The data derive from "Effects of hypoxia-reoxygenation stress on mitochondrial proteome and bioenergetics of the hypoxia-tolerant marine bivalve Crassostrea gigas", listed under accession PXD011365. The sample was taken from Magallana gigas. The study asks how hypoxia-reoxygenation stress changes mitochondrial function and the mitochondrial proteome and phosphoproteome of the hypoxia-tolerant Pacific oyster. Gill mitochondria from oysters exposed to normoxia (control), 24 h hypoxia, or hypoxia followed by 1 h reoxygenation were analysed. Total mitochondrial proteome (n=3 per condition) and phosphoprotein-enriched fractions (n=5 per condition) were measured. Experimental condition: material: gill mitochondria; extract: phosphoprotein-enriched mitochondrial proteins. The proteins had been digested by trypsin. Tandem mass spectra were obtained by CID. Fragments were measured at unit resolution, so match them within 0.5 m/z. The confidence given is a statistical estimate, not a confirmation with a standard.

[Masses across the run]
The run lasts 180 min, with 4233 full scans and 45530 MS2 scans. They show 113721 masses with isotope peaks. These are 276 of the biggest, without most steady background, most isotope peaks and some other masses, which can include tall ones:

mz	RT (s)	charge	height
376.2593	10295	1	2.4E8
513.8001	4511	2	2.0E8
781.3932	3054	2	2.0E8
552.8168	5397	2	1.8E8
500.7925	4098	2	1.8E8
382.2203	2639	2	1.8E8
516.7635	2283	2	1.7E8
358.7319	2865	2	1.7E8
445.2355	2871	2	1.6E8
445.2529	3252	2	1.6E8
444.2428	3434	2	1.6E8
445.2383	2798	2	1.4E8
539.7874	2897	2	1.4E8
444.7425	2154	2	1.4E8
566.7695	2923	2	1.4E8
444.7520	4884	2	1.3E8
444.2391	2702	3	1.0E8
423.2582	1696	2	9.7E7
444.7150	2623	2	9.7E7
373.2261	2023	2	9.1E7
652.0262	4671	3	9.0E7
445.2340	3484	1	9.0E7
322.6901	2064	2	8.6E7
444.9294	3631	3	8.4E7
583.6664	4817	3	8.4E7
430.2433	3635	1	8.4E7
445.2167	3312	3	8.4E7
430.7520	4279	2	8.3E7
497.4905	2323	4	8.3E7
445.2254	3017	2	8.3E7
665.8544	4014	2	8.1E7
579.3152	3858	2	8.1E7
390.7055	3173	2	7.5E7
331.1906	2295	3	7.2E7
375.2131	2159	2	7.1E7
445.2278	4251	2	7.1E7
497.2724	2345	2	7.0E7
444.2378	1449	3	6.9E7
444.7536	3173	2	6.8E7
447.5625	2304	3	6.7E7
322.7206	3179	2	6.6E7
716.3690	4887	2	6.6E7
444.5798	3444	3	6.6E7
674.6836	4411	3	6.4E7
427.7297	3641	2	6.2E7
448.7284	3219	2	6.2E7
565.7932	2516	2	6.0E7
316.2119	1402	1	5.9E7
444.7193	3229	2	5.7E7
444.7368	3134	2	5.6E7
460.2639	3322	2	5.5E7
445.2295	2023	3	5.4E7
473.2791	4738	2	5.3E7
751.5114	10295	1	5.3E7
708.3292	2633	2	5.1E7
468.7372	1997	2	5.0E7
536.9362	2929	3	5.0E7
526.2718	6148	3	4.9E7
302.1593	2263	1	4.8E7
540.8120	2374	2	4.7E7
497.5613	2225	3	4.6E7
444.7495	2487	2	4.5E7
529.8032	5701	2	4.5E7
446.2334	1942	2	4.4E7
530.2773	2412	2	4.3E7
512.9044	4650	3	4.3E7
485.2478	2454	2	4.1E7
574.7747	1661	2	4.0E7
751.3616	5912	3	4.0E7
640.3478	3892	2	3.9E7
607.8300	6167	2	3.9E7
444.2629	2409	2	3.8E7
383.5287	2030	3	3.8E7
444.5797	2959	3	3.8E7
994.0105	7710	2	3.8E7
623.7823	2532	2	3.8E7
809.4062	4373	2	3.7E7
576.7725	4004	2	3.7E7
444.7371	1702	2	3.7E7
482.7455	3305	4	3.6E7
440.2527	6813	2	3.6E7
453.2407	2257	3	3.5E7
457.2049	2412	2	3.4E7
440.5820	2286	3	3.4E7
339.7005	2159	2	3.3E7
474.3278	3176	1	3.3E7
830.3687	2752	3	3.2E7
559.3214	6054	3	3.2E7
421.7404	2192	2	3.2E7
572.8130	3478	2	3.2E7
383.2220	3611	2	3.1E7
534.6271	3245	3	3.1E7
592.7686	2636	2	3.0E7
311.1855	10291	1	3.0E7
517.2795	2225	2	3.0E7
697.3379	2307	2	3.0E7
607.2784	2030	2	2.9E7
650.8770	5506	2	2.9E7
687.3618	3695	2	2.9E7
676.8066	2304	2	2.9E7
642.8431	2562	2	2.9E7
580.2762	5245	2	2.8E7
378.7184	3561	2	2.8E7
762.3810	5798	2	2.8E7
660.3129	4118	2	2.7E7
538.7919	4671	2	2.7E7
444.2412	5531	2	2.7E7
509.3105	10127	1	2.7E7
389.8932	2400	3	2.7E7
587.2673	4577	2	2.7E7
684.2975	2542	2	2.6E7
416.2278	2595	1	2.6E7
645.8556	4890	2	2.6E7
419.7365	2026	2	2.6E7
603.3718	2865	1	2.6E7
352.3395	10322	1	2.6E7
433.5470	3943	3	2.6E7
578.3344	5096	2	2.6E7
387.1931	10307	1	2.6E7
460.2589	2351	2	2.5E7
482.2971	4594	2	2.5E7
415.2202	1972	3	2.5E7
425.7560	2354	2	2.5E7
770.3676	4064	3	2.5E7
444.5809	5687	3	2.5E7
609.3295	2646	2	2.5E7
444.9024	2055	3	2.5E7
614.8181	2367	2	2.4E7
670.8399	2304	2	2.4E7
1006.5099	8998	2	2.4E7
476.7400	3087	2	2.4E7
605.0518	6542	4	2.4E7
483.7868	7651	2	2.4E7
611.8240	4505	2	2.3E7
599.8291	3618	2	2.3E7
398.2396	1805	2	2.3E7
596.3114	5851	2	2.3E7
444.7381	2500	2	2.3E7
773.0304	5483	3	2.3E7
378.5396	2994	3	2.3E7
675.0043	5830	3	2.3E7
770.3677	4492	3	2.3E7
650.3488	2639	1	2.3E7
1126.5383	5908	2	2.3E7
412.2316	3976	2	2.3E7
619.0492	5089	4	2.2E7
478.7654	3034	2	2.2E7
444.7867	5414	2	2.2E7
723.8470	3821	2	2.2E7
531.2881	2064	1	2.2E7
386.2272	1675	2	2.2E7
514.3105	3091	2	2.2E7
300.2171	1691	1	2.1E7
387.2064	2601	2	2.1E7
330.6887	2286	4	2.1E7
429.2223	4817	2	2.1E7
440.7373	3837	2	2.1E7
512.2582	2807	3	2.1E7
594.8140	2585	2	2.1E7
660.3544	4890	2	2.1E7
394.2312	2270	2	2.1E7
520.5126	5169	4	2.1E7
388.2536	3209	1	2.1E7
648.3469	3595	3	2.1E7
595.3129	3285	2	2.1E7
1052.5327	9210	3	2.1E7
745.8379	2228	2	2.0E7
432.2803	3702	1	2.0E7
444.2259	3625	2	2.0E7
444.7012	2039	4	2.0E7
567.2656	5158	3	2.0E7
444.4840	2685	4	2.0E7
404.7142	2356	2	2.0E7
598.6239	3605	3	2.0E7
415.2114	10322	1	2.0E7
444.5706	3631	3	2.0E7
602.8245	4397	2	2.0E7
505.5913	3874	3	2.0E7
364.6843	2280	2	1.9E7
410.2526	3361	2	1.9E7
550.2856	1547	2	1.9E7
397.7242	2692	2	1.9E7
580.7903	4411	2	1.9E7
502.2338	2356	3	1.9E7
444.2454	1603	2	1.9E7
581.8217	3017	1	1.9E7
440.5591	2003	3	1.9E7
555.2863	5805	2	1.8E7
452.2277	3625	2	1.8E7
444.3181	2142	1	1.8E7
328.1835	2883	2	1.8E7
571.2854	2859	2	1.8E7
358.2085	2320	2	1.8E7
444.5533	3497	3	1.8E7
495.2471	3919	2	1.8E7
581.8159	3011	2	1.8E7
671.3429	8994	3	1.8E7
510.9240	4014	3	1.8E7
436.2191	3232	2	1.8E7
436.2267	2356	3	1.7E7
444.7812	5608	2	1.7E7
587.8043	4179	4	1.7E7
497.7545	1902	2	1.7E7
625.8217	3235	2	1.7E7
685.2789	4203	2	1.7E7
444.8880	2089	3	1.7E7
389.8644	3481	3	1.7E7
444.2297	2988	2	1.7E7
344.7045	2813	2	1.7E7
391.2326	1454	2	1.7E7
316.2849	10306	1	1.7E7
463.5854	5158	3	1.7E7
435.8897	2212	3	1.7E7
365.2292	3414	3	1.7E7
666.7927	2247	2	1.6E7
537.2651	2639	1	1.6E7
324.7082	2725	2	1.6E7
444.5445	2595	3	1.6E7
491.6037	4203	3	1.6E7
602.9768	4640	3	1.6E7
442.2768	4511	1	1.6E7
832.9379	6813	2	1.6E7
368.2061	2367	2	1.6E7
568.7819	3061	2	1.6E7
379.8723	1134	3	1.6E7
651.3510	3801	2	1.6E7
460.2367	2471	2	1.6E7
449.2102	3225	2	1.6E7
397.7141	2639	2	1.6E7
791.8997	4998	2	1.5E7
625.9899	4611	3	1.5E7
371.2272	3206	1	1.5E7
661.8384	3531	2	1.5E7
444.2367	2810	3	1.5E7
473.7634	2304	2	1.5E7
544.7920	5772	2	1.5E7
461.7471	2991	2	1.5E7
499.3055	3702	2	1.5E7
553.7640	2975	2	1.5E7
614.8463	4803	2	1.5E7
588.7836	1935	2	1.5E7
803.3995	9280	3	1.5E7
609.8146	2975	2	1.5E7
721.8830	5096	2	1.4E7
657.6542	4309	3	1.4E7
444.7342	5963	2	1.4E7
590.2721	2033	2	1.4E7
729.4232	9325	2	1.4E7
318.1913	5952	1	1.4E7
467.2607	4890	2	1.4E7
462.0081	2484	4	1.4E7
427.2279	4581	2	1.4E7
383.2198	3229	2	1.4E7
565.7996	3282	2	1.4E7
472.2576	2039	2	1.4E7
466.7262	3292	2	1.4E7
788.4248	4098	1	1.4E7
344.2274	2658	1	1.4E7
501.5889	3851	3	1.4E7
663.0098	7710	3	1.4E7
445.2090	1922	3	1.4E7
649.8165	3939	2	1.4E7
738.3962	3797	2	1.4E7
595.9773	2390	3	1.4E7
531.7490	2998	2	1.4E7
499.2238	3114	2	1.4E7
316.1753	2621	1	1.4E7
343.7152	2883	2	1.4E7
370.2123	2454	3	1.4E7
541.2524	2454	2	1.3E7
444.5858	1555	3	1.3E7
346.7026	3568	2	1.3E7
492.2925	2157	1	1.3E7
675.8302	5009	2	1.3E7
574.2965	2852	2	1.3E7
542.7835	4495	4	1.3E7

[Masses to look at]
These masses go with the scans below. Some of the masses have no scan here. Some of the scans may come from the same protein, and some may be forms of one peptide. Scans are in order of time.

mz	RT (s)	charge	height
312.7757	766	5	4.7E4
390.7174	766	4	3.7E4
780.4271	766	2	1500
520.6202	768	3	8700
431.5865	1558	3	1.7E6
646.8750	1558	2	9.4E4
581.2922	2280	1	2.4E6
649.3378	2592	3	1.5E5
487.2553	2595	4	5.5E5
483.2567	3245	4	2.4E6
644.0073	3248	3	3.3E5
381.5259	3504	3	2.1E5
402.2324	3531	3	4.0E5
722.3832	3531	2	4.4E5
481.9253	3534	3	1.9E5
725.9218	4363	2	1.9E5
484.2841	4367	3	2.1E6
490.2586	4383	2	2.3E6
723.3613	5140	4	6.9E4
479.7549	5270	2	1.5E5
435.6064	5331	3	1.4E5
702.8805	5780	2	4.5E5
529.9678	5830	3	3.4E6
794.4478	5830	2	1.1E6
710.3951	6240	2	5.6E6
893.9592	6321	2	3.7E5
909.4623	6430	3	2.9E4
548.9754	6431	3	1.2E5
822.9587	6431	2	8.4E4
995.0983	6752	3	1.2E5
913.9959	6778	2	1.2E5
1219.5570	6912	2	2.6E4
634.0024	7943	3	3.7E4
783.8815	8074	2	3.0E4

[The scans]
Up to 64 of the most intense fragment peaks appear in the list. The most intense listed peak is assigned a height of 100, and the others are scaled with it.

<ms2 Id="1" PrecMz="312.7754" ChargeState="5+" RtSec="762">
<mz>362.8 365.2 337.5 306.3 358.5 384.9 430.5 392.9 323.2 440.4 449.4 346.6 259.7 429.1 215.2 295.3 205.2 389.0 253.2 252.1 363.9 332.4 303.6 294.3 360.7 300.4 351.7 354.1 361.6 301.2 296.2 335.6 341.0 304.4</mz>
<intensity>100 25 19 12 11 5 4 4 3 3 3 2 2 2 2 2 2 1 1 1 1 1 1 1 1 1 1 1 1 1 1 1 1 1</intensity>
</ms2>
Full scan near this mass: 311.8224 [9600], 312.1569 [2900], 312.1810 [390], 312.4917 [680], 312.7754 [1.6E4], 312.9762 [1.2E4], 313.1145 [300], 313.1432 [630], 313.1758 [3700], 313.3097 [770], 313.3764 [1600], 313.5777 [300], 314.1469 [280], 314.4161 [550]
Peptide matches:
* ITGHMVHNLKPGQK (confidence 90%)
Protein: acetyl-CoA C-acetyltransferase (CGI_10008443, K1QD23, Magallana gigas)
Matched peaks: 429.1 (y4), 392.9 (y7++), 215.2 (b2)

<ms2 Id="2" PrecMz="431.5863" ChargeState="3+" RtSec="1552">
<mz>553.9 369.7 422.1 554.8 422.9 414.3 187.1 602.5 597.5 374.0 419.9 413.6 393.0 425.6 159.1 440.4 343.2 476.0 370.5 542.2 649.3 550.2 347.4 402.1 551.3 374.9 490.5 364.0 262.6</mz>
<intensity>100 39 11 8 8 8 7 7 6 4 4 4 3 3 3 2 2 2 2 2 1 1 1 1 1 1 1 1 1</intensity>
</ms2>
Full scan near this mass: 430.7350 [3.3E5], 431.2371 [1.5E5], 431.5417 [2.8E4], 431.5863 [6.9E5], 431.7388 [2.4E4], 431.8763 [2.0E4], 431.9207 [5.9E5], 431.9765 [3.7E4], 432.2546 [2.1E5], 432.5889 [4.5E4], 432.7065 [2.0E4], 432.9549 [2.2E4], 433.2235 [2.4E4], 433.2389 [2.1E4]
Peptide matches:
* VSPRPTLQAAPR (confidence 99%)
Protein: 28S ribosomal protein S18c, mitochondrial (A0A8W8IPR2, Magallana gigas)
Matched peaks: 414.3 (y4), 553.9 (y10++), 369.7 (y10+++), 597.5 (y11++), 187.1 (b2), 422.1 (b4-H2O), 159.1 (a2)

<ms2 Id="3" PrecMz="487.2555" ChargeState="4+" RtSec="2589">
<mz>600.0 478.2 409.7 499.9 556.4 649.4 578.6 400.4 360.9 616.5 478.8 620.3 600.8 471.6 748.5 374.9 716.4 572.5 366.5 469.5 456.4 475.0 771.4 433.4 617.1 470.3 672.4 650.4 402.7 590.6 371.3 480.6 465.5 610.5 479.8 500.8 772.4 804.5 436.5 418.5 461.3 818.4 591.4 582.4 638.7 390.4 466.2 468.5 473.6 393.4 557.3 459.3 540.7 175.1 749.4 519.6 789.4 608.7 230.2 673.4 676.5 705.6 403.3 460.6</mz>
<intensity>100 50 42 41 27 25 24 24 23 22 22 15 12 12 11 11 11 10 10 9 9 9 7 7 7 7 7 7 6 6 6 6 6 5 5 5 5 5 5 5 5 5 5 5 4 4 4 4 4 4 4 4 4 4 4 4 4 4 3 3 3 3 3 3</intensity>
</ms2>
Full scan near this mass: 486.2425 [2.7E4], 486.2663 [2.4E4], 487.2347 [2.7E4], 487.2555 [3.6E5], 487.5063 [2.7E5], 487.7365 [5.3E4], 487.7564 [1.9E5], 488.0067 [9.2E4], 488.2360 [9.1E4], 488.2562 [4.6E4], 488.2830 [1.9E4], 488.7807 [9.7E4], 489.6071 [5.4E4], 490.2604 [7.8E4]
Peptide matches:
* VNIHGGAVSIGHPIGM[Oxidation]SGAR (confidence 99%)
Protein: acetyl-CoA C-acetyltransferase (CGI_10008443, K1QD23, Magallana gigas)
Matched peaks: 175.1 (y1), 390.4 (y4), 804.5 (y8), 471.6 (y9++), 499.9 (y10++), 556.4 (y11++), 600.0 (y12++), 400.4 (y12+++), 616.5 (y19+++), 748.5 (b8), 374.9 (b8++), 475.0 (b10++), 620.3 (b13++), 578.6 (y18+++ or b6), 649.4 (b7 or y13++), 749.4 (b8 13C)

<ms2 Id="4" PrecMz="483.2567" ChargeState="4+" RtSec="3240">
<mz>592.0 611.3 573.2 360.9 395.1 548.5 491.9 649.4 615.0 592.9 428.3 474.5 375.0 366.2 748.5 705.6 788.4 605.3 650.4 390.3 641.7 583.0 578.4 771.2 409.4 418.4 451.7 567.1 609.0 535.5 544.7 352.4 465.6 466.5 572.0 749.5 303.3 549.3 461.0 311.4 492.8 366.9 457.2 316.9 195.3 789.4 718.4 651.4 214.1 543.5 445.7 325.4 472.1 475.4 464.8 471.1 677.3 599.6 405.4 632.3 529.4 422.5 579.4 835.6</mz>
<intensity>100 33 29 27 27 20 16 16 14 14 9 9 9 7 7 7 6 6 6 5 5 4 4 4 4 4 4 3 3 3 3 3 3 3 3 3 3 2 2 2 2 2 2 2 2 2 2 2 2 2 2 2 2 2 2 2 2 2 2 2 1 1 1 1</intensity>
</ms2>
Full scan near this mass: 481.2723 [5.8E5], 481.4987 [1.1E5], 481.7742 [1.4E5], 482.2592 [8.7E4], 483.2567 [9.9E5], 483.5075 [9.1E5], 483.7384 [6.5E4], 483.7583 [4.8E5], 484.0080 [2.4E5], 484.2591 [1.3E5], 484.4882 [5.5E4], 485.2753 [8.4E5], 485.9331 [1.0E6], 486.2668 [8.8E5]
Against scan 3, the neutral mass is about 16.00 Da lighter. Shared peaks include that scan's b8, b8++ and y4. Shifted by that mass, divided by the ion's charge: that scan's y8 to 788.4, y10++ to 491.9, y11++ to 548.5, y12++ to 592.0.
Peptide matches:
* VNIHGGAVSIGHPIGMSGAR (confidence 99%)
Protein: acetyl-CoA C-acetyltransferase (CGI_10008443, K1QD23, Magallana gigas)
Matched peaks: 303.3 (y3), 390.3 (y4), 788.4 (y8), 491.9 (y10++), 548.5 (y11++), 592.0 (y12++), 428.3 (y13+++), 573.2 (y18+++), 649.4 (b7), 748.5 (b8), 375.0 (b8++), 418.4 (b9++), 572.0 (b12++), 771.2 (b16++), 395.1 (y12+++ or y8++), 611.3 (y19+++ or b13-H2O++), 650.4 (b7 13C), 749.5 (b8 13C), 789.4 (y8 13C)

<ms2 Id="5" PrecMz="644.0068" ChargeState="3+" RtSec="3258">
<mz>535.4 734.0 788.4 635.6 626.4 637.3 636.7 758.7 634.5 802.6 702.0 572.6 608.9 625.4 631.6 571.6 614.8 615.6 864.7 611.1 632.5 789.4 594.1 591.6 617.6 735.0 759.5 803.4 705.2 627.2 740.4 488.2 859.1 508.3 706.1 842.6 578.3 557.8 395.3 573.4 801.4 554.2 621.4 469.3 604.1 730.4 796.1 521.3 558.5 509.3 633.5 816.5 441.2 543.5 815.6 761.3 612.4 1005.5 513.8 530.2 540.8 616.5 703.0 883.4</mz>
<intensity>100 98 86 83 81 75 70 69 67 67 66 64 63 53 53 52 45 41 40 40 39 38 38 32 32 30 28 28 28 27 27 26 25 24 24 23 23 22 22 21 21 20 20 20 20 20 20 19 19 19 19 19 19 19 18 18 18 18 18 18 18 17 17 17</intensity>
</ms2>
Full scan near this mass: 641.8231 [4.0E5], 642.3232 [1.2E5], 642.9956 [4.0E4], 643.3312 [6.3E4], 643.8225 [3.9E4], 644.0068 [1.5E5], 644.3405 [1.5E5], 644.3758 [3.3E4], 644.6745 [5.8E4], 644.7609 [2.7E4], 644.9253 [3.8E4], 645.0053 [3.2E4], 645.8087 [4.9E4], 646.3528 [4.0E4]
Peptide matches:
* VNIHGGAVSIGHPIGMSGAR (confidence 99%)
Protein: acetyl-CoA C-acetyltransferase (CGI_10008443, K1QD23, Magallana gigas)
Matched peaks: 788.4 (y8), 734.0 (y16++), 802.6 (y17++), 535.4 (y17+++), 859.1 (y18++), 1005.5 (b11), 571.6 (b12++), 730.4 (b8-H2O), 521.3 (y5 or b5), 578.3 (y6 or b6), 705.2 (y15++ or b15++), 789.4 (y8 13C)

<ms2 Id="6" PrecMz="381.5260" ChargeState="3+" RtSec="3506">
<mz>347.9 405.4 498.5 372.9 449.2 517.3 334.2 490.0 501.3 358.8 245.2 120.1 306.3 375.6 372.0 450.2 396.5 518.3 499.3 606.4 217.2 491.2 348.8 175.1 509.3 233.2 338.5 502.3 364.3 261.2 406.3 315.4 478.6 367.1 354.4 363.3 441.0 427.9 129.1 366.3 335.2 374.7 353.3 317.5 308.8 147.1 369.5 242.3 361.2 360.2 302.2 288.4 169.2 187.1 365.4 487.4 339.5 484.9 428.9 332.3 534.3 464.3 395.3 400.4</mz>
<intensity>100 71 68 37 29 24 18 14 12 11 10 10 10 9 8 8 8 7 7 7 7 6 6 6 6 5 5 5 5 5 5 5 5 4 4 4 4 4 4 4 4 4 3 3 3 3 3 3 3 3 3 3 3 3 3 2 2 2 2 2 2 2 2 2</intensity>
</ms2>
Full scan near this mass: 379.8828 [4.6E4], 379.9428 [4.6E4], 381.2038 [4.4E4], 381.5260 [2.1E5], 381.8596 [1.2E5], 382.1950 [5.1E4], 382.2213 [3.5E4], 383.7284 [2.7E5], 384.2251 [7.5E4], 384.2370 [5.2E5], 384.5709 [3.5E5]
Peptide matches:
* FWDGKNFTK (confidence 95%)
Protein: 28S ribosomal protein S18c, mitochondrial (A0A8W8IPR2, Magallana gigas)
Matched peaks: 147.1 (y1), 395.3 (y3), 509.3 (y4), 347.9 (y6++), 405.4 (y7++), 498.5 (y8++), 334.2 (b2), 449.2 (b3), 306.3 (a2), 490.0 (b8-H2O++ or y8-NH3++), 375.6 (precursor-H2O+++), 120.1 (immonium F), 450.2 (b3 13C)

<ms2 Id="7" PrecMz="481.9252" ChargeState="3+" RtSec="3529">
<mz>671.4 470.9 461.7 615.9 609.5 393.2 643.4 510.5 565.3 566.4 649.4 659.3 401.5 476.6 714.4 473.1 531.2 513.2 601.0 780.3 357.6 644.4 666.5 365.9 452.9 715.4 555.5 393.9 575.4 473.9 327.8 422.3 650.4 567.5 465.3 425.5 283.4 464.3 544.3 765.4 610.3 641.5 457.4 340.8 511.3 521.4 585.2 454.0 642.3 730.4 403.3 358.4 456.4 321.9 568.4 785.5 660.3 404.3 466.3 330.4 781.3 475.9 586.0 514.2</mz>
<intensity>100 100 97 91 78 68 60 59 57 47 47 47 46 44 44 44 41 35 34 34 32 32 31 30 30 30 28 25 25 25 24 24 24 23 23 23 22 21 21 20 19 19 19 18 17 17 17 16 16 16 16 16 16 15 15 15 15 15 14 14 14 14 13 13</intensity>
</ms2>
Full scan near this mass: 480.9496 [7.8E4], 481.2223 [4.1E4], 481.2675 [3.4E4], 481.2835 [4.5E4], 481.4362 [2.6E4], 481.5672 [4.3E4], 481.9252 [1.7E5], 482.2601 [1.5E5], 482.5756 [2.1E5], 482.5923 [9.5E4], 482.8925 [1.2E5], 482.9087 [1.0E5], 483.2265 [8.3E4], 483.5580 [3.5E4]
Peptide matches:
* ILGEMVAAQQQQK (confidence 99%)
Protein: 28S ribosomal protein S18c, mitochondrial (A0A8W8IPR2, Magallana gigas)
Matched peaks: 403.3 (y3), 531.2 (y4), 659.3 (y5), 730.4 (y6), 365.9 (y6++), 401.5 (y7++), 609.5 (y11++), 544.3 (b5), 643.4 (b6), 714.4 (b7), 357.6 (b7++), 785.5 (b8), 393.2 (b8++), 457.4 (b9++), 521.4 (b10++), 585.2 (b11++), 649.4 (b12++), 513.2 (y4-H2O), 514.2 (y4-H2O 13C), 644.4 (b6 13C), 660.3 (y5 13C)

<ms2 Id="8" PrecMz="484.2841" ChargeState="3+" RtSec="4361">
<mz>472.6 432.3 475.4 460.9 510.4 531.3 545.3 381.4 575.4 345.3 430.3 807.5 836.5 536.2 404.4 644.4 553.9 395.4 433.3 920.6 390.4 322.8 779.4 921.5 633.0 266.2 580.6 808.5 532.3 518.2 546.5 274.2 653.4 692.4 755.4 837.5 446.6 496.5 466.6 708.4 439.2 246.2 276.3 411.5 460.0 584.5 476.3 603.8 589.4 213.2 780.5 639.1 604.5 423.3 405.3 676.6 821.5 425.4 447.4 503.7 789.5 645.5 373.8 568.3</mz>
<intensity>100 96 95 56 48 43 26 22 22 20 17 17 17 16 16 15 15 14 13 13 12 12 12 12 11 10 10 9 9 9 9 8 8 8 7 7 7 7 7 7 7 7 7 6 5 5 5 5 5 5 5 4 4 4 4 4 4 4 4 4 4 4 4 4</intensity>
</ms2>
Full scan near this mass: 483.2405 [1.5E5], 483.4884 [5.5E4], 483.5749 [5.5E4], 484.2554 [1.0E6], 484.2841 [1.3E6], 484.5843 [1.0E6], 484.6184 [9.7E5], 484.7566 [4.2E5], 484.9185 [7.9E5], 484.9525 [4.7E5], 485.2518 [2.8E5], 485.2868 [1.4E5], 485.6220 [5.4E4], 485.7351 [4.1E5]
Peptide matches:
* VSGLHDVVIVSAVR (confidence 99%)
Protein: acetyl-CoA C-acetyltransferase (CGI_10008443, K1QD23, Magallana gigas)
Matched peaks: 274.2 (y2), 345.3 (y3), 432.3 (y4), 531.3 (y5), 266.2 (y5++), 644.4 (y6), 322.8 (y6++), 604.5 (y11++), 633.0 (y12++), 676.6 (y13++), 708.4 (b7), 807.5 (b8), 404.4 (b8++), 920.6 (b9), 460.9 (b9++), 510.4 (b10++), 553.9 (b11++), 589.4 (b12++), 639.1 (b13++), 395.4 (b8-H2O++), 580.6 (b12-H2O++), 433.3 (y4 13C), 532.3 (y5 13C), 645.5 (y6 13C), 808.5 (b8 13C)

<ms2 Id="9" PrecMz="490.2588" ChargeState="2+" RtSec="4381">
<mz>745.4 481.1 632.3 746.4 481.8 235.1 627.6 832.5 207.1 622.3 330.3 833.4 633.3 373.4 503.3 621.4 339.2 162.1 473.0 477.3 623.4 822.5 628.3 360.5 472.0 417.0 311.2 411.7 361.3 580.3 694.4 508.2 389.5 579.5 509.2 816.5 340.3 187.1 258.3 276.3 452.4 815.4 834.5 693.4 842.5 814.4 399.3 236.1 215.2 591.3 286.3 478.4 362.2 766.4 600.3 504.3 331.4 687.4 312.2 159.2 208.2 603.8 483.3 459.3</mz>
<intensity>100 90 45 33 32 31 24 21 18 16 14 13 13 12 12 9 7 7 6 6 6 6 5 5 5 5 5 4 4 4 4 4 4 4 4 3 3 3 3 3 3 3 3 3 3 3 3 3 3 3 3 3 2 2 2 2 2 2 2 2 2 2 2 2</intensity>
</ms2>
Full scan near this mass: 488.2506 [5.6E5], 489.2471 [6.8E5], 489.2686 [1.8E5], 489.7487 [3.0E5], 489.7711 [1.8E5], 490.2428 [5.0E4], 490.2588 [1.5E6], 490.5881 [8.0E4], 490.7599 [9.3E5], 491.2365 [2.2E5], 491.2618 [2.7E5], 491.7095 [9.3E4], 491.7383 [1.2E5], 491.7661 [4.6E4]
Peptide matches:
* FSIENIEK (confidence 99%)
Protein: 28S ribosomal protein S18c, mitochondrial (A0A8W8IPR2, Magallana gigas)
Matched peaks: 503.3 (y4), 632.3 (y5), 745.4 (y6), 373.4 (y6++), 832.5 (y7), 235.1 (b2), 477.3 (b4), 591.3 (b5), 833.4 (b7), 814.4 (y7-H2O), 330.3 (b3-H2O), 459.3 (b4-H2O), 687.4 (b6-NH3), 816.5 (b7-NH3), 207.1 (a2), 481.1 (precursor-H2O++), 478.4 (b4 13C), 504.3 (y4 13C), 633.3 (y5 13C), 746.4 (y6 13C), 834.5 (b7 13C)

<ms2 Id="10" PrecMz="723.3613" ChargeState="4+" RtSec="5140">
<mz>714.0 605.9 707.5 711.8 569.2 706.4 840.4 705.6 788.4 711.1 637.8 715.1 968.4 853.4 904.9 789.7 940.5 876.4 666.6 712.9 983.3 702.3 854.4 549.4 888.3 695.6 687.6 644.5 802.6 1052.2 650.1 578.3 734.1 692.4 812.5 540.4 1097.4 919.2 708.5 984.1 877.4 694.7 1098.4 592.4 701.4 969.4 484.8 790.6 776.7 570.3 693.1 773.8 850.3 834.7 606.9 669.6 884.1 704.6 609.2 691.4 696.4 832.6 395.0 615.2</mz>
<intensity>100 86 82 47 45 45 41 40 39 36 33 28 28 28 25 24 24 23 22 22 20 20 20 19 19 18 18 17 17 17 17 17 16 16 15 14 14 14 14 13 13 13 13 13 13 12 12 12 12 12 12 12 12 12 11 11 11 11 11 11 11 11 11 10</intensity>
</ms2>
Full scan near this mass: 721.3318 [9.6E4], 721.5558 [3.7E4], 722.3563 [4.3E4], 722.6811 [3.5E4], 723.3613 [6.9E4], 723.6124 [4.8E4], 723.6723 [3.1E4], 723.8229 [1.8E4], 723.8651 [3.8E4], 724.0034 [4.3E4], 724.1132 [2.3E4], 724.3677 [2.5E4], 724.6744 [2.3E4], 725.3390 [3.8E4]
Against scan 5, this peptide measures about 960.42 Da heavier. Recurring here: scan 5's y8 and y17++. Shifted by that mass, divided by the ion's charge: scan 5's b12++ to 1052.2 (b20++ here).
Peptide matches:
* DLDLDM[Oxidation]NKVNIHGGAVSIGHPIGMSGAR (confidence 90%)
Protein: acetyl-CoA C-acetyltransferase (CGI_10008443, K1QD23, Magallana gigas)
Matched peaks: 578.3 (y6), 691.4 (y7), 788.4 (y8), 705.6 (y15++), 802.6 (y17++), 1052.2 (b20++), 734.1 (y16++ or b21+++)

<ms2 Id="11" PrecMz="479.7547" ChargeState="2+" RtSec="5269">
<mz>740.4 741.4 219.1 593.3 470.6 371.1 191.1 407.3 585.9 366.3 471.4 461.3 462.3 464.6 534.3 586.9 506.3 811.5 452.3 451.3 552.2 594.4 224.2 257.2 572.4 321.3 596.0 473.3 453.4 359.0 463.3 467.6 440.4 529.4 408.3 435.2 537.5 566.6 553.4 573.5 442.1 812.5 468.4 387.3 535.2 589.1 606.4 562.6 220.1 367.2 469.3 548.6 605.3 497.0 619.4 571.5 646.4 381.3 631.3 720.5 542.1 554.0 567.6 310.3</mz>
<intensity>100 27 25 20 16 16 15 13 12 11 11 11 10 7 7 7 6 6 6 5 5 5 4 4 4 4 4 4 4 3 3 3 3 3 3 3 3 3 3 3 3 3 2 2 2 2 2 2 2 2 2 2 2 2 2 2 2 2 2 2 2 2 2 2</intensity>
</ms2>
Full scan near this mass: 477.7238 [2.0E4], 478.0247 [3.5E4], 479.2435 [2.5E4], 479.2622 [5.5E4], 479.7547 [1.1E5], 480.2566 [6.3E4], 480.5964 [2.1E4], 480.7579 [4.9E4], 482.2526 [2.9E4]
Peptide matches:
* FAFSVPYK (confidence 99%)
Protein: C2 domain-containing protein (A0A8W8JB65, Magallana gigas)
Matched peaks: 407.3 (y3), 506.3 (y4), 593.3 (y5), 740.4 (y6), 371.1 (y6++), 811.5 (y7), 219.1 (b2), 366.3 (b3), 435.2 (b4-H2O), 534.3 (b5-H2O), 631.3 (b6-H2O), 191.1 (a2), 470.6 (precursor-H2O++), 367.2 (b3 13C), 408.3 (y3 13C), 535.2 (b5-H2O 13C), 594.4 (y5 13C), 741.4 (y6 13C)

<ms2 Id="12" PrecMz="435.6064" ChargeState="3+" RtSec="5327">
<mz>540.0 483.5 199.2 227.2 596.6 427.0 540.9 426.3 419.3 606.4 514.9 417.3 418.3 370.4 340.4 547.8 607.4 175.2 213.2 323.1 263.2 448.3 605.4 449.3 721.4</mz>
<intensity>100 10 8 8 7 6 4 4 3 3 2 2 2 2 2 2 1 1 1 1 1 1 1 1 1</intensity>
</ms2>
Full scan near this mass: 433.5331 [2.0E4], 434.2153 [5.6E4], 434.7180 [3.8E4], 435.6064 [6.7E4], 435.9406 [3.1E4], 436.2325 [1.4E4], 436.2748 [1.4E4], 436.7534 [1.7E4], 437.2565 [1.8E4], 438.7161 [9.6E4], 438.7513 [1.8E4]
Peptide matches:
* LLINHGALVNLK (confidence 90%)
Protein: Uncharacterized protein (A0A8W8LJX5, Magallana gigas)
Matched peaks: 483.5 (y9++), 540.0 (y10++), 596.6 (y11++), 227.2 (b2), 199.2 (a2)

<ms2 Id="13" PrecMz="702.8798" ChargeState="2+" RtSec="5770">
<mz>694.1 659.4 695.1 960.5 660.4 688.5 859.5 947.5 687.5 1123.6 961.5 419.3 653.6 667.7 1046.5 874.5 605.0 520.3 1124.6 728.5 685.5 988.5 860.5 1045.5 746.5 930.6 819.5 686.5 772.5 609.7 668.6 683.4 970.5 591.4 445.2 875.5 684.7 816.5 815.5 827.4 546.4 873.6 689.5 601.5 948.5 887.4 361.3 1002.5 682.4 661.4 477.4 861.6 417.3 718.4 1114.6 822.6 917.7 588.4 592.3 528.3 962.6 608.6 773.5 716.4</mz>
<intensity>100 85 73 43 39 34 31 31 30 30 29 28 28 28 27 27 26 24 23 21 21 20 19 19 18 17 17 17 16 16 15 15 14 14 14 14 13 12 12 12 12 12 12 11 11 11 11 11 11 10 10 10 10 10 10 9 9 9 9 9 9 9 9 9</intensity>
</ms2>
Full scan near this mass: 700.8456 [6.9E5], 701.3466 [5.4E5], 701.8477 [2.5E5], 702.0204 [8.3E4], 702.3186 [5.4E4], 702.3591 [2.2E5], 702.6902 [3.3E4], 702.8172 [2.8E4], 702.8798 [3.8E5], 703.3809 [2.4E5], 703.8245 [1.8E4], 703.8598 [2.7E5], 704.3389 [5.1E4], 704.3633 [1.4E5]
Peptide matches:
* APIYTSIPAWTGK (confidence 99%)
Protein: Phenylalanine--tRNA ligase beta subunit (A0A8W8KA07, Magallana gigas)
Matched peaks: 659.4 (y6), 772.5 (y7), 859.5 (y8), 960.5 (y9), 1123.6 (y10), 445.2 (b4), 546.4 (b5), 746.5 (b7), 528.3 (b5-H2O), 728.5 (b7-H2O), 417.3 (a4), 694.1 (precursor-H2O++), 660.4 (y6 13C), 773.5 (y7 13C), 860.5 (y8 13C), 961.5 (y9 13C), 1124.6 (y10 13C)

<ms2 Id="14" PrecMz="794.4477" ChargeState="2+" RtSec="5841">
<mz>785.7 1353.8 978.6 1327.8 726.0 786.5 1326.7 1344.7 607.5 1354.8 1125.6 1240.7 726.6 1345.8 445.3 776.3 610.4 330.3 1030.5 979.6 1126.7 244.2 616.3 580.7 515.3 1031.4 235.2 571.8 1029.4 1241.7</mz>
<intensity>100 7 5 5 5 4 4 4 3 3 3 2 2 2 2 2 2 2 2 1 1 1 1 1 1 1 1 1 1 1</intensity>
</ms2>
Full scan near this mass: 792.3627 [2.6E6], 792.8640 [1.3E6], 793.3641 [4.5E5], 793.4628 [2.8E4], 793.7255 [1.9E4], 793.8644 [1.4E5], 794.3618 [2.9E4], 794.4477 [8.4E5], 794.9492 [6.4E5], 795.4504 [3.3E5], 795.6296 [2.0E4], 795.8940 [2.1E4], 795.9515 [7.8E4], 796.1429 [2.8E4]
Peptide matches:
* HPIDFPTAPALAIPK (confidence 99%)
Protein: acetyl-CoA C-acetyltransferase (CGI_10008443, K1QD23, Magallana gigas)
Matched peaks: 244.2 (y2), 978.6 (y10), 1125.6 (y11), 1240.7 (y12), 1353.8 (y13), 726.0 (y14++), 610.4 (b5), 1344.7 (b13), 445.3 (b4-H2O), 1326.7 (b13-H2O), 785.7 (precursor-H2O++), 979.6 (y10 13C), 1126.7 (y11 13C), 1241.7 (y12 13C), 1345.8 (b13 13C), 1354.8 (y13 13C)

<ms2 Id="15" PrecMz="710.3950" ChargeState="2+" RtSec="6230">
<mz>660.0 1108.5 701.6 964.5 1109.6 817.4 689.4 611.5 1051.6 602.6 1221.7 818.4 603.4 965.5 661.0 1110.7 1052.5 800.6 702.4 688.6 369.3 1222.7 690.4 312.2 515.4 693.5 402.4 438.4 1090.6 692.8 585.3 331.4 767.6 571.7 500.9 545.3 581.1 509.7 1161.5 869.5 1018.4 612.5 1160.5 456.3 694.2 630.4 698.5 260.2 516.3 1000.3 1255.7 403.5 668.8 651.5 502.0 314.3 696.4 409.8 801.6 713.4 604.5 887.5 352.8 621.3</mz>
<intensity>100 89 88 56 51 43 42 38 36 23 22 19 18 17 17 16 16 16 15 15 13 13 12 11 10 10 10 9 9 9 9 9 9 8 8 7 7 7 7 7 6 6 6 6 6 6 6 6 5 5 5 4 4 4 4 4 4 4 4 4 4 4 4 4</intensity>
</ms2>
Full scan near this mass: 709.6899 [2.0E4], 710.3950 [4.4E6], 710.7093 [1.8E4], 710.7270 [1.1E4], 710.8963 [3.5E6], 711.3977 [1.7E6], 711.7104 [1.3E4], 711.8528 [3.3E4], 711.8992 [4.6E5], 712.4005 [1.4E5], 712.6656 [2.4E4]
Peptide matches:
* TPIGSFQSSLAALK (confidence 99%)
Protein: acetyl-CoA C-acetyltransferase (CGI_10008443, K1QD23, Magallana gigas)
Matched peaks: 260.2 (y2), 331.4 (y3), 402.4 (y4), 515.4 (y5), 689.4 (y7), 817.4 (y8), 964.5 (y9), 1051.6 (y10), 1108.5 (y11), 1221.7 (y12), 611.5 (y12++), 660.0 (y13++), 312.2 (b3), 369.3 (b4), 456.3 (b5), 1018.4 (b10), 1160.5 (b12), 314.3 (y3-NH3), 1090.6 (y11-H2O), 713.4 (b7-H2O), 887.5 (b9-H2O), 1255.7 (b13-H2O), 585.3 (b6-H2O or y6-NH3), 602.6 (y6 or y12-H2O++), 800.6 (b8-H2O or y8-NH3), 701.6 (precursor-H2O++), 690.4 (y7 13C), 965.5 (y9 13C), 1052.5 (y10 13C), 1109.6 (y11 13C), 1222.7 (y12 13C)

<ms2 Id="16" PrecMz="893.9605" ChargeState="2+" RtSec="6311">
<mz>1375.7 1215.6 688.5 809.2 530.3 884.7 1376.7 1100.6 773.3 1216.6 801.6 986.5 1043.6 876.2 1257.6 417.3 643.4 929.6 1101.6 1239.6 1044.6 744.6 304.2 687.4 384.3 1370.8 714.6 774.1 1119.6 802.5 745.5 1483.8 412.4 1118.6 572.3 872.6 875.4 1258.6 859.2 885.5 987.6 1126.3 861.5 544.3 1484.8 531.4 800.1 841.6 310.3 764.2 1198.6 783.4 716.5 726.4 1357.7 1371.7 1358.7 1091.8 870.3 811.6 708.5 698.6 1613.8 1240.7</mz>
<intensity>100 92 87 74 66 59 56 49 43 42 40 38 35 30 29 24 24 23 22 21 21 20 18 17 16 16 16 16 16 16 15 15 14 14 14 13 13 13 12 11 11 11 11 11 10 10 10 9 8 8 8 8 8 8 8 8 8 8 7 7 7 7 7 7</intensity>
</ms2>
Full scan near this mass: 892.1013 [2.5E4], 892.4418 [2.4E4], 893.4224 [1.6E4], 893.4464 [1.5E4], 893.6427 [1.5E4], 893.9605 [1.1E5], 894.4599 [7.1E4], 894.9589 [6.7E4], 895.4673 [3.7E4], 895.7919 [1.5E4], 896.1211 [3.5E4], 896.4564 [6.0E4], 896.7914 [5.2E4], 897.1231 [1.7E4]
Peptide matches:
* GLAGIC[Carbamidomethyl]N[Deamidated]GGGGASAILIER (confidence 99%)
Protein: acetyl-CoA C-acetyltransferase (CGI_10008443, K1QD23, Magallana gigas)
Matched peaks: 304.2 (y2), 417.3 (y3), 530.3 (y4), 643.4 (y5), 714.6 (y6), 801.6 (y7), 872.6 (y8), 929.6 (y9), 986.5 (y10), 1043.6 (y11), 1100.6 (y12), 1215.6 (y13), 1375.7 (y14), 688.5 (y14++), 773.3 (y16++), 809.2 (y17++), 412.4 (b5), 572.3 (b6), 687.4 (b7), 1257.6 (b15), 1370.8 (b16), 1483.8 (b17), 1198.6 (y13-NH3), 1357.7 (y14-H2O), 800.1 (y17-H2O++), 726.4 (b8-H2O), 1239.6 (b15-H2O), 384.3 (a5), 544.3 (a6), 716.5 (a8), 884.7 (precursor-H2O++), 531.4 (y4 13C), 802.5 (y7 13C), 987.6 (y10 13C), 1044.6 (y11 13C), 1101.6 (y12 13C), 1216.6 (y13 13C), 1240.7 (b15-H2O 13C), 1258.6 (b15 13C), 1371.7 (b16 13C), 1376.7 (y14 13C), 1484.8 (b17 13C)

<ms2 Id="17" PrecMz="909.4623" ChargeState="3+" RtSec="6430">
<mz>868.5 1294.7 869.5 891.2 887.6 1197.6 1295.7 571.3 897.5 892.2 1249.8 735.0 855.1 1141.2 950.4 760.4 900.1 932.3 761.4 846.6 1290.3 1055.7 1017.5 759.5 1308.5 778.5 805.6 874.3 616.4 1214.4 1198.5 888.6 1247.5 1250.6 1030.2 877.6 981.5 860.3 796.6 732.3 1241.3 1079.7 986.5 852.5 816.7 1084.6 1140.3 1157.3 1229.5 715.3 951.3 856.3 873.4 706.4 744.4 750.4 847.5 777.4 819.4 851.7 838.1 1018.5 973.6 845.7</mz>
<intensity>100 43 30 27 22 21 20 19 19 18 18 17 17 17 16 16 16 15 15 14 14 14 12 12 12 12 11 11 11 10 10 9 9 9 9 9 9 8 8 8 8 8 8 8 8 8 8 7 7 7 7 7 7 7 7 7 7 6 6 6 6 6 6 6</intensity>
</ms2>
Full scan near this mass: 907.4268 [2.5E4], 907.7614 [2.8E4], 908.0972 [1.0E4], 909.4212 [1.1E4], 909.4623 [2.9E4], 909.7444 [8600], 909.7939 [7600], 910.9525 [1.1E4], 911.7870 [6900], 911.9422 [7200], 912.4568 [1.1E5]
Peptide matches:
* NLANTQIGDHPTALYVLC[Carbamidomethyl]QGINGQK picked at isotope +1 (confidence 90%)
Protein: Ankyrin repeat and MYND domain-containing protein 2 (CGI_10020803, K1R587, Magallana gigas)
Matched peaks: 616.4 (y6), 744.4 (y7), 1017.5 (y9), 900.1 (y16++), 1157.3 (y21++), 1214.4 (y22++), 1249.8 (y23++), 805.6 (b15++), 855.1 (b16++), 1055.7 (b19++), 1197.6 (b22++), 1290.3 (b24++), 796.6 (b15-H2O++), 1018.5 (y9 13C)

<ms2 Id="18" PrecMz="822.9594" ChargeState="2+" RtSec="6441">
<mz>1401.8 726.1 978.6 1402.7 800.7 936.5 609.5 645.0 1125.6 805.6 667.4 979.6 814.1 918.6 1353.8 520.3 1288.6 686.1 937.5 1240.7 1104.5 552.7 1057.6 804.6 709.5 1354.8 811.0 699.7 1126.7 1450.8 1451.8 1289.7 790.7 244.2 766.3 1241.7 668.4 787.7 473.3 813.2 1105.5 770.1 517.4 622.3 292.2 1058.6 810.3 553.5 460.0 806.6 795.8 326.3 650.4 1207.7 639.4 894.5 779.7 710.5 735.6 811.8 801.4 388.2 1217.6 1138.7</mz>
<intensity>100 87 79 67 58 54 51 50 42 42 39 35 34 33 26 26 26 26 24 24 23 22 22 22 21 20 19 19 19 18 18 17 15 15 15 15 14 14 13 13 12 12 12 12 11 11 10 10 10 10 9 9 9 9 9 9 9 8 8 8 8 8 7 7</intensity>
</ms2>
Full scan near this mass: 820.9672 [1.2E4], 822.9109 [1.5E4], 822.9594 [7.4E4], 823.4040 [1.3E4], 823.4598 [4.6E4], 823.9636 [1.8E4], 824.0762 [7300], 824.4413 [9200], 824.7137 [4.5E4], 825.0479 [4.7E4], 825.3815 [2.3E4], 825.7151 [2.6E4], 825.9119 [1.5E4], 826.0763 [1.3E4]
Against scan 14, this peptide measures about 57.02 Da heavier. Recurring here: scan 14's y2, y10, y11, y12, y13 and y14++. Shifted by that mass: that scan's b5 to 667.4, b13 to 1401.8.
Peptide matches:
* [Carbamidomethyl]-HPIDFPTAPALAIPK (confidence 90%)
Protein: acetyl-CoA C-acetyltransferase (CGI_10008443, K1QD23, Magallana gigas)
Matched peaks: 244.2 (y2), 709.5 (y7), 978.6 (y10), 1125.6 (y11), 1240.7 (y12), 1353.8 (y13), 1450.8 (y14), 726.1 (y14++), 292.2 (b2), 520.3 (b4), 667.4 (b5), 936.5 (b8), 517.4 (b9++), 1104.5 (b10), 1217.6 (b11), 609.5 (b11++), 1288.6 (b12), 645.0 (b12++), 1401.8 (b13), 388.2 (b3-NH3), 639.4 (a5), 814.1 (precursor-H2O++), 668.4 (b5 13C), 710.5 (y7 13C), 937.5 (b8 13C), 979.6 (y10 13C), 1105.5 (b10 13C), 1126.7 (y11 13C), 1241.7 (y12 13C), 1289.7 (b12 13C), 1354.8 (y13 13C), 1402.7 (b13 13C), 1451.8 (y14 13C)

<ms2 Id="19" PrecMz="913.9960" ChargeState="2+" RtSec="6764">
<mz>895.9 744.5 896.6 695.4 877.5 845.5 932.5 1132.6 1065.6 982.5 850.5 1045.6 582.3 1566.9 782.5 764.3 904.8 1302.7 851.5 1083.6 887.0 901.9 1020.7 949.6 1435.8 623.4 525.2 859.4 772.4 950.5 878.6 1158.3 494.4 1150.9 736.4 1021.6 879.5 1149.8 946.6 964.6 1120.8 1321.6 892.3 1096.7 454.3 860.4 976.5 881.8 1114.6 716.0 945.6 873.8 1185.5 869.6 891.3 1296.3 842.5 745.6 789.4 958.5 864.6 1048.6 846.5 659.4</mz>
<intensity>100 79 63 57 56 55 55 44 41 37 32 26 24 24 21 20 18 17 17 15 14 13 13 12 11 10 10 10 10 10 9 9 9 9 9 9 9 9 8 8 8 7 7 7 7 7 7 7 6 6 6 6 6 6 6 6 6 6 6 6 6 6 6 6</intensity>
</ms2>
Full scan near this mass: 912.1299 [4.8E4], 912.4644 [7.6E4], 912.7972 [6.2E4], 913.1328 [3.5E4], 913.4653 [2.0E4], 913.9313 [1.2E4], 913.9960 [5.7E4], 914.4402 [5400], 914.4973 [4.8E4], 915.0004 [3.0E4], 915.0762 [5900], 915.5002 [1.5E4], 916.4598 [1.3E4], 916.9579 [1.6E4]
Peptide matches:
* [Gln->pyro-Glu]-QATLGAGLSLSTPTTAINK (confidence 99%)
Protein: acetyl-CoA C-acetyltransferase (CGI_10008443, K1QD23, Magallana gigas)
Matched peaks: 744.5 (y7), 845.5 (y8), 932.5 (y9), 1045.6 (y10), 1132.6 (y11), 623.4 (y12++), 1302.7 (y13), 716.0 (y15++), 772.4 (y16++), 454.3 (b5), 525.2 (b6), 582.3 (b7), 695.4 (b8), 782.5 (b9), 982.5 (b11), 1083.6 (b12), 1566.9 (b17), 1114.6 (y11-H2O), 877.5 (b10-H2O), 964.6 (b11-H2O), 1065.6 (b12-H2O), 1435.8 (b16-H2O), 904.8 (precursor-H2O++), 745.6 (y7 13C), 846.5 (y8 13C), 878.6 (b10-H2O 13C)

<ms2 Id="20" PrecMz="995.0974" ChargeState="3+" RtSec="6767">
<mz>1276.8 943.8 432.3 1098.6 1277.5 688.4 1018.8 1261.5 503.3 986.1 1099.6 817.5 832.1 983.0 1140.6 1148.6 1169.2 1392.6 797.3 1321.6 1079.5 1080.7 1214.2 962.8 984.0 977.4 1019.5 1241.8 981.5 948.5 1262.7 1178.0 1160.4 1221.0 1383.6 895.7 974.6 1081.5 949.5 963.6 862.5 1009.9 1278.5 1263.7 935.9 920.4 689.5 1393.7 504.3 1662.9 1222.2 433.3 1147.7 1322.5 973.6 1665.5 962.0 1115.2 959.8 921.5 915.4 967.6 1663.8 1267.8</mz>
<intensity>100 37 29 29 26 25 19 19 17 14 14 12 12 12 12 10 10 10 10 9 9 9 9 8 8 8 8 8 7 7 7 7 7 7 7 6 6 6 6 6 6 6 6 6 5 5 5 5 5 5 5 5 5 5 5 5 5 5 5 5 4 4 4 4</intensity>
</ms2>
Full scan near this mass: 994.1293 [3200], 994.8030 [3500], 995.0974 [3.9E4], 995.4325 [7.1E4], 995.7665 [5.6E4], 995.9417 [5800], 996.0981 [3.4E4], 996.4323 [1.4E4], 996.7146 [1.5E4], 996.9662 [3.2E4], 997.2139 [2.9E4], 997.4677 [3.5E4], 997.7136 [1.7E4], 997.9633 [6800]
Peptide matches:
* AGIQGDDVNEVYMGNVC[Propionamide]QAMEGQAPC[Carbamidomethyl]R (confidence 40%)
Protein: acetyl-CoA C-acetyltransferase (CGI_10008443, K1QD23, Magallana gigas), if the peptide is right
Matched peaks: 432.3 (y3), 503.3 (y4), 688.4 (y6), 817.5 (y7), 948.5 (y8), 1019.5 (y9), 1147.7 (y10), 1321.6 (y11), 943.8 (y16++), 1098.6 (b11), 1261.5 (b12), 1392.6 (b13), 1662.9 (b16), 832.1 (b16++), 983.0 (b18++), 1018.8 (b19++), 1148.6 (b21++), 1276.8 (b24++), 981.5 (b10-H2O), 1267.8 (b24-H2O++), 433.3 (y3 13C), 504.3 (y4 13C), 689.5 (y6 13C), 1099.6 (b11 13C), 1262.7 (b12 13C), 1322.5 (y11 13C), 1393.7 (b13 13C), 1663.8 (b16 13C)

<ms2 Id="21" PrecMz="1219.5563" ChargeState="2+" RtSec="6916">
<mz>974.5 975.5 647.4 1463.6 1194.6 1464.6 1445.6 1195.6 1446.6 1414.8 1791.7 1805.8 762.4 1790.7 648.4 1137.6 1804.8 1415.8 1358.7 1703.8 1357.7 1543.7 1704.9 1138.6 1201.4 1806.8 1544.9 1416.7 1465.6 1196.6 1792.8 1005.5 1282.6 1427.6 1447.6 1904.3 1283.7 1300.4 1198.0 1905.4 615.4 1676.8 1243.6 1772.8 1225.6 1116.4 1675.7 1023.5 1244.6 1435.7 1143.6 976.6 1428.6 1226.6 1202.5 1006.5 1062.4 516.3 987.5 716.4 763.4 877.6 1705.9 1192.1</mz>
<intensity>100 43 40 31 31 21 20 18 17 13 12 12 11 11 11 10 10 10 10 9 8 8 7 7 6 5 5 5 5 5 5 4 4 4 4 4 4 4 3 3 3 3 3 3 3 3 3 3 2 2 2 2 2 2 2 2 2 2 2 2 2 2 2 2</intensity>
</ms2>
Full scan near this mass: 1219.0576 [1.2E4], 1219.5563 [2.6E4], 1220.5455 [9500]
Peptide matches:
* FGTVEVTC[Carbamidomethyl]EGYGYPDDPYVLR picked at isotope +1 (confidence 99%)
Protein: Store-operated calcium entry-associated regulatory factor (A0A8W8II39, Magallana gigas)
Matched peaks: 647.4 (y5), 762.4 (y6), 877.6 (y7), 974.5 (y8), 1137.6 (y9), 1194.6 (y10), 1357.7 (y11), 1414.8 (y12), 1543.7 (y13), 1703.8 (y14), 1804.8 (y15), 1023.5 (b9), 1243.6 (b11), 1300.4 (b12), 1463.6 (b13), 1675.7 (b15), 1790.7 (b16), 516.3 (b5-H2O), 615.4 (b6-H2O), 716.4 (b7-H2O), 1005.5 (b9-H2O), 1225.6 (b11-H2O), 1282.6 (b12-H2O), 1445.6 (b13-H2O), 1772.8 (b16-H2O), 1435.7 (a13), 648.4 (y5 13C), 763.4 (y6 13C), 975.5 (y8 13C), 1006.5 (b9-H2O 13C), 1138.6 (y9 13C), 1195.6 (y10 13C), 1226.6 (b11-H2O 13C), 1244.6 (b11 13C), 1283.7 (b12-H2O 13C), 1415.8 (y12 13C), 1446.6 (b13-H2O 13C), 1464.6 (b13 13C), 1676.8 (b15 13C), 1704.9 (y14 13C), 1791.7 (b16 13C), 1805.8 (y15 13C)

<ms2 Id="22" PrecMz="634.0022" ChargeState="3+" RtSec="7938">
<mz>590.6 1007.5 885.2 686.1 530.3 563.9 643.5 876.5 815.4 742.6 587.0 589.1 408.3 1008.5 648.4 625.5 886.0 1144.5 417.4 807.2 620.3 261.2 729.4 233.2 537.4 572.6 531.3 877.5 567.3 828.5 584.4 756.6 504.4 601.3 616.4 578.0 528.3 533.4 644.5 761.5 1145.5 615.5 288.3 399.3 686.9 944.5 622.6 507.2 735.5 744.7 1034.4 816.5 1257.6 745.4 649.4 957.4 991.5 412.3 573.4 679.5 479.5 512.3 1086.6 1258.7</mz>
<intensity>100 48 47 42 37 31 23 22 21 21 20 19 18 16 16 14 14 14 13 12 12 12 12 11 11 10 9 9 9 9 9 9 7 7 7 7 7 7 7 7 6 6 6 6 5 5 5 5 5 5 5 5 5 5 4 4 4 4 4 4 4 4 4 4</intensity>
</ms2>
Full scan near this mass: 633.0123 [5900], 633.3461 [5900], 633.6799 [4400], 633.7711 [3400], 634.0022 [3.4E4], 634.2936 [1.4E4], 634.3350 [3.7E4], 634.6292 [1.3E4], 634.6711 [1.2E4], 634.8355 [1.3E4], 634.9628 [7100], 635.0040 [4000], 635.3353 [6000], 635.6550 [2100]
Compared with scan 16, the neutral mass is about 113.08 Da heavier. The peaks in common include scan 16's b5 and b15. Shifted by that mass: scan 16's y2 to 417.4 (y3 here), y3 to 530.3 (y4 here), y4 to 643.5 (y5 here), y5 to 756.6 (y6 here).
Peptide matches:
* GLAGIC[Carbamidomethyl]N[Deamidated]GGGGASAILIERL (confidence 80%)
Protein: acetyl-CoA C-acetyltransferase (CGI_10008443, K1QD23, Magallana gigas), if the peptide is right
Matched peaks: 288.3 (y2), 417.4 (y3), 530.3 (y4), 643.5 (y5), 756.6 (y6), 412.3 (b5), 537.4 (b13++), 1144.5 (b14), 572.6 (b14++), 1257.6 (b15), 686.1 (b16++), 742.6 (b17++), 807.2 (b18++), 885.2 (b19++), 399.3 (y3-H2O), 512.3 (y4-H2O), 625.5 (y5-H2O), 528.3 (b13-H2O++), 563.9 (b14-H2O++), 620.3 (b15-H2O++), 531.3 (y4 13C), 644.5 (y5 13C), 1145.5 (b14 13C), 1258.7 (b15 13C)

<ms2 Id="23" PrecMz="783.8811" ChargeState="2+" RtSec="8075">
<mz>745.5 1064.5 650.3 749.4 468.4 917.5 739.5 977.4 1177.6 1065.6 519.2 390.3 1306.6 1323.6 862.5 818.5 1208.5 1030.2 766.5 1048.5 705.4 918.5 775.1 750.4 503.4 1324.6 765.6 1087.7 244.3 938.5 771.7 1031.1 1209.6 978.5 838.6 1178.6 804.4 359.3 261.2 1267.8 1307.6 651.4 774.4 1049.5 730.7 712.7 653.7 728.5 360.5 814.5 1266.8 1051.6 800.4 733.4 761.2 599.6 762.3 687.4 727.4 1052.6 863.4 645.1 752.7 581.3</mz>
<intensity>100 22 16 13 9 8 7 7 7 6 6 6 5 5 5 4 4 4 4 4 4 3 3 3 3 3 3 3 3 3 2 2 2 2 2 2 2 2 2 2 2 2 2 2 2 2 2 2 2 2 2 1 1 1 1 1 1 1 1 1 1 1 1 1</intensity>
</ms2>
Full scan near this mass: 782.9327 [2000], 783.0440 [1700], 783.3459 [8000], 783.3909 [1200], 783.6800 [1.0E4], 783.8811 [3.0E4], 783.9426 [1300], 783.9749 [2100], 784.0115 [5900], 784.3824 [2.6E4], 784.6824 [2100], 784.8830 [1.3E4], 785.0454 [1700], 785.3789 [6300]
Peptide matches:
* LFEISDIVMC[Carbamidomethyl]DPK (confidence 99%)
Protein: Phenylalanine--tRNA ligase beta subunit (A0A8W8KA07, Magallana gigas)
Matched peaks: 244.3 (y2), 359.3 (y3), 519.2 (y4), 650.3 (y5), 749.4 (y6), 862.5 (y7), 977.4 (y8), 1064.5 (y9), 1177.6 (y10), 1306.6 (y11), 261.2 (b2), 390.3 (b3), 503.4 (b4), 705.4 (b6), 818.5 (b7), 917.5 (b8), 1048.5 (b9), 1208.5 (b10), 1323.6 (b11), 651.4 (y5 13C), 750.4 (y6 13C), 863.4 (y7 13C), 918.5 (b8 13C), 978.5 (y8 13C), 1049.5 (b9 13C), 1065.6 (y9 13C), 1178.6 (y10 13C), 1209.6 (b10 13C), 1307.6 (y11 13C), 1324.6 (b11 13C)

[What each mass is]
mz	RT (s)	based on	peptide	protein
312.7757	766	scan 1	ITGHMVHNLKPGQK	acetyl-CoA C-acetyltransferase (K1QD23)
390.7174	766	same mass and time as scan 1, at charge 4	ITGHMVHNLKPGQK	acetyl-CoA C-acetyltransferase (K1QD23)
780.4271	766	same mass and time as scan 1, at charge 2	ITGHMVHNLKPGQK	acetyl-CoA C-acetyltransferase (K1QD23)
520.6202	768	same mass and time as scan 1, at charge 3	ITGHMVHNLKPGQK	acetyl-CoA C-acetyltransferase (K1QD23)
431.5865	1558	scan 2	VSPRPTLQAAPR	28S ribosomal protein S18c, mitochondrial (A0A8W8IPR2)
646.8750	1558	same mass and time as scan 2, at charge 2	VSPRPTLQAAPR	28S ribosomal protein S18c, mitochondrial (A0A8W8IPR2)
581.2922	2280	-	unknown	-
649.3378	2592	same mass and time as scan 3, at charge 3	VNIHGGAVSIGHPIGM[Oxidation]SGAR	acetyl-CoA C-acetyltransferase (K1QD23)
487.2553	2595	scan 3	VNIHGGAVSIGHPIGM[Oxidation]SGAR	acetyl-CoA C-acetyltransferase (K1QD23)
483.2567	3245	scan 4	VNIHGGAVSIGHPIGMSGAR	acetyl-CoA C-acetyltransferase (K1QD23)
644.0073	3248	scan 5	VNIHGGAVSIGHPIGMSGAR	acetyl-CoA C-acetyltransferase (K1QD23)
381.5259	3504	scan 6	FWDGKNFTK	28S ribosomal protein S18c, mitochondrial (A0A8W8IPR2)
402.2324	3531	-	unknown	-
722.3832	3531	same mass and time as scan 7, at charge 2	ILGEMVAAQQQQK	28S ribosomal protein S18c, mitochondrial (A0A8W8IPR2)
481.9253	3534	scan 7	ILGEMVAAQQQQK	28S ribosomal protein S18c, mitochondrial (A0A8W8IPR2)
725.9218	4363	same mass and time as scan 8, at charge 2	VSGLHDVVIVSAVR	acetyl-CoA C-acetyltransferase (K1QD23)
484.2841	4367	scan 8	VSGLHDVVIVSAVR	acetyl-CoA C-acetyltransferase (K1QD23)
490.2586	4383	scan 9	FSIENIEK	28S ribosomal protein S18c, mitochondrial (A0A8W8IPR2)
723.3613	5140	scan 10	DLDLDM[Oxidation]NKVNIHGGAVSIGHPIGMSGAR	acetyl-CoA C-acetyltransferase (K1QD23)
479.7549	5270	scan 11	FAFSVPYK	C2 domain-containing protein (A0A8W8JB65)
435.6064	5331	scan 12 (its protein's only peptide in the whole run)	LLINHGALVNLK	Uncharacterized protein (A0A8W8LJX5) (rests on one peptide)
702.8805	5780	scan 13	APIYTSIPAWTGK	Phenylalanine--tRNA ligase beta subunit (A0A8W8KA07)
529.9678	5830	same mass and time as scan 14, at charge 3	HPIDFPTAPALAIPK	acetyl-CoA C-acetyltransferase (K1QD23)
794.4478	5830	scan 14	HPIDFPTAPALAIPK	acetyl-CoA C-acetyltransferase (K1QD23)
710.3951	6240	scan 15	TPIGSFQSSLAALK	acetyl-CoA C-acetyltransferase (K1QD23)
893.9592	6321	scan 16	GLAGIC[Carbamidomethyl]N[Deamidated]GGGGASAILIER	acetyl-CoA C-acetyltransferase (K1QD23)
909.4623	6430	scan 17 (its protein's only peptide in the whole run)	NLANTQIGDHPTALYVLC[Carbamidomethyl]QGINGQK picked at isotope +1	Ankyrin repeat and MYND domain-containing protein 2 (K1R587) (rests on one peptide)
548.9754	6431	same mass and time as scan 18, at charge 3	[Carbamidomethyl]-HPIDFPTAPALAIPK	acetyl-CoA C-acetyltransferase (K1QD23)
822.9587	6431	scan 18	[Carbamidomethyl]-HPIDFPTAPALAIPK	acetyl-CoA C-acetyltransferase (K1QD23)
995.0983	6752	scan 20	AGIQGDDVNEVYMGNVC[Propionamide]QAMEGQAPC[Carbamidomethyl]R (only a guess)	acetyl-CoA C-acetyltransferase (K1QD23), if the peptide is right
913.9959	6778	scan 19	[Gln->pyro-Glu]-QATLGAGLSLSTPTTAINK	acetyl-CoA C-acetyltransferase (K1QD23)
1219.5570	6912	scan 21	FGTVEVTC[Carbamidomethyl]EGYGYPDDPYVLR picked at isotope +1	Store-operated calcium entry-associated regulatory factor (A0A8W8II39)
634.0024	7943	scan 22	GLAGIC[Carbamidomethyl]N[Deamidated]GGGGASAILIERL (uncertain)	acetyl-CoA C-acetyltransferase (K1QD23), if the peptide is right
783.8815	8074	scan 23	LFEISDIVMC[Carbamidomethyl]DPK	Phenylalanine--tRNA ligase beta subunit (A0A8W8KA07)

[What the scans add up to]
- Scans 1, 3, 4, 5, 8, 10, 14, 15, 16, 18 and 19: 8 peptides of acetyl-CoA C-acetyltransferase (CGI_10008443, K1QD23, Magallana gigas). These scans cover residues 32-59, 102-120, 316-330 and 361-421 of its 422 residues. Scans 20 and 22 may belong here too.
- Scans 2, 6, 7 and 9: 4 peptides of 28S ribosomal protein S18c, mitochondrial (A0A8W8IPR2, Magallana gigas). These scans cover residues 36-44, 79-90 and 112-132 of its 244 residues.
- Scans 13 and 23: 2 peptides of Phenylalanine--tRNA ligase beta subunit (A0A8W8KA07, Magallana gigas). These scans cover residues 83-95 and 466-478 of its 584 residues.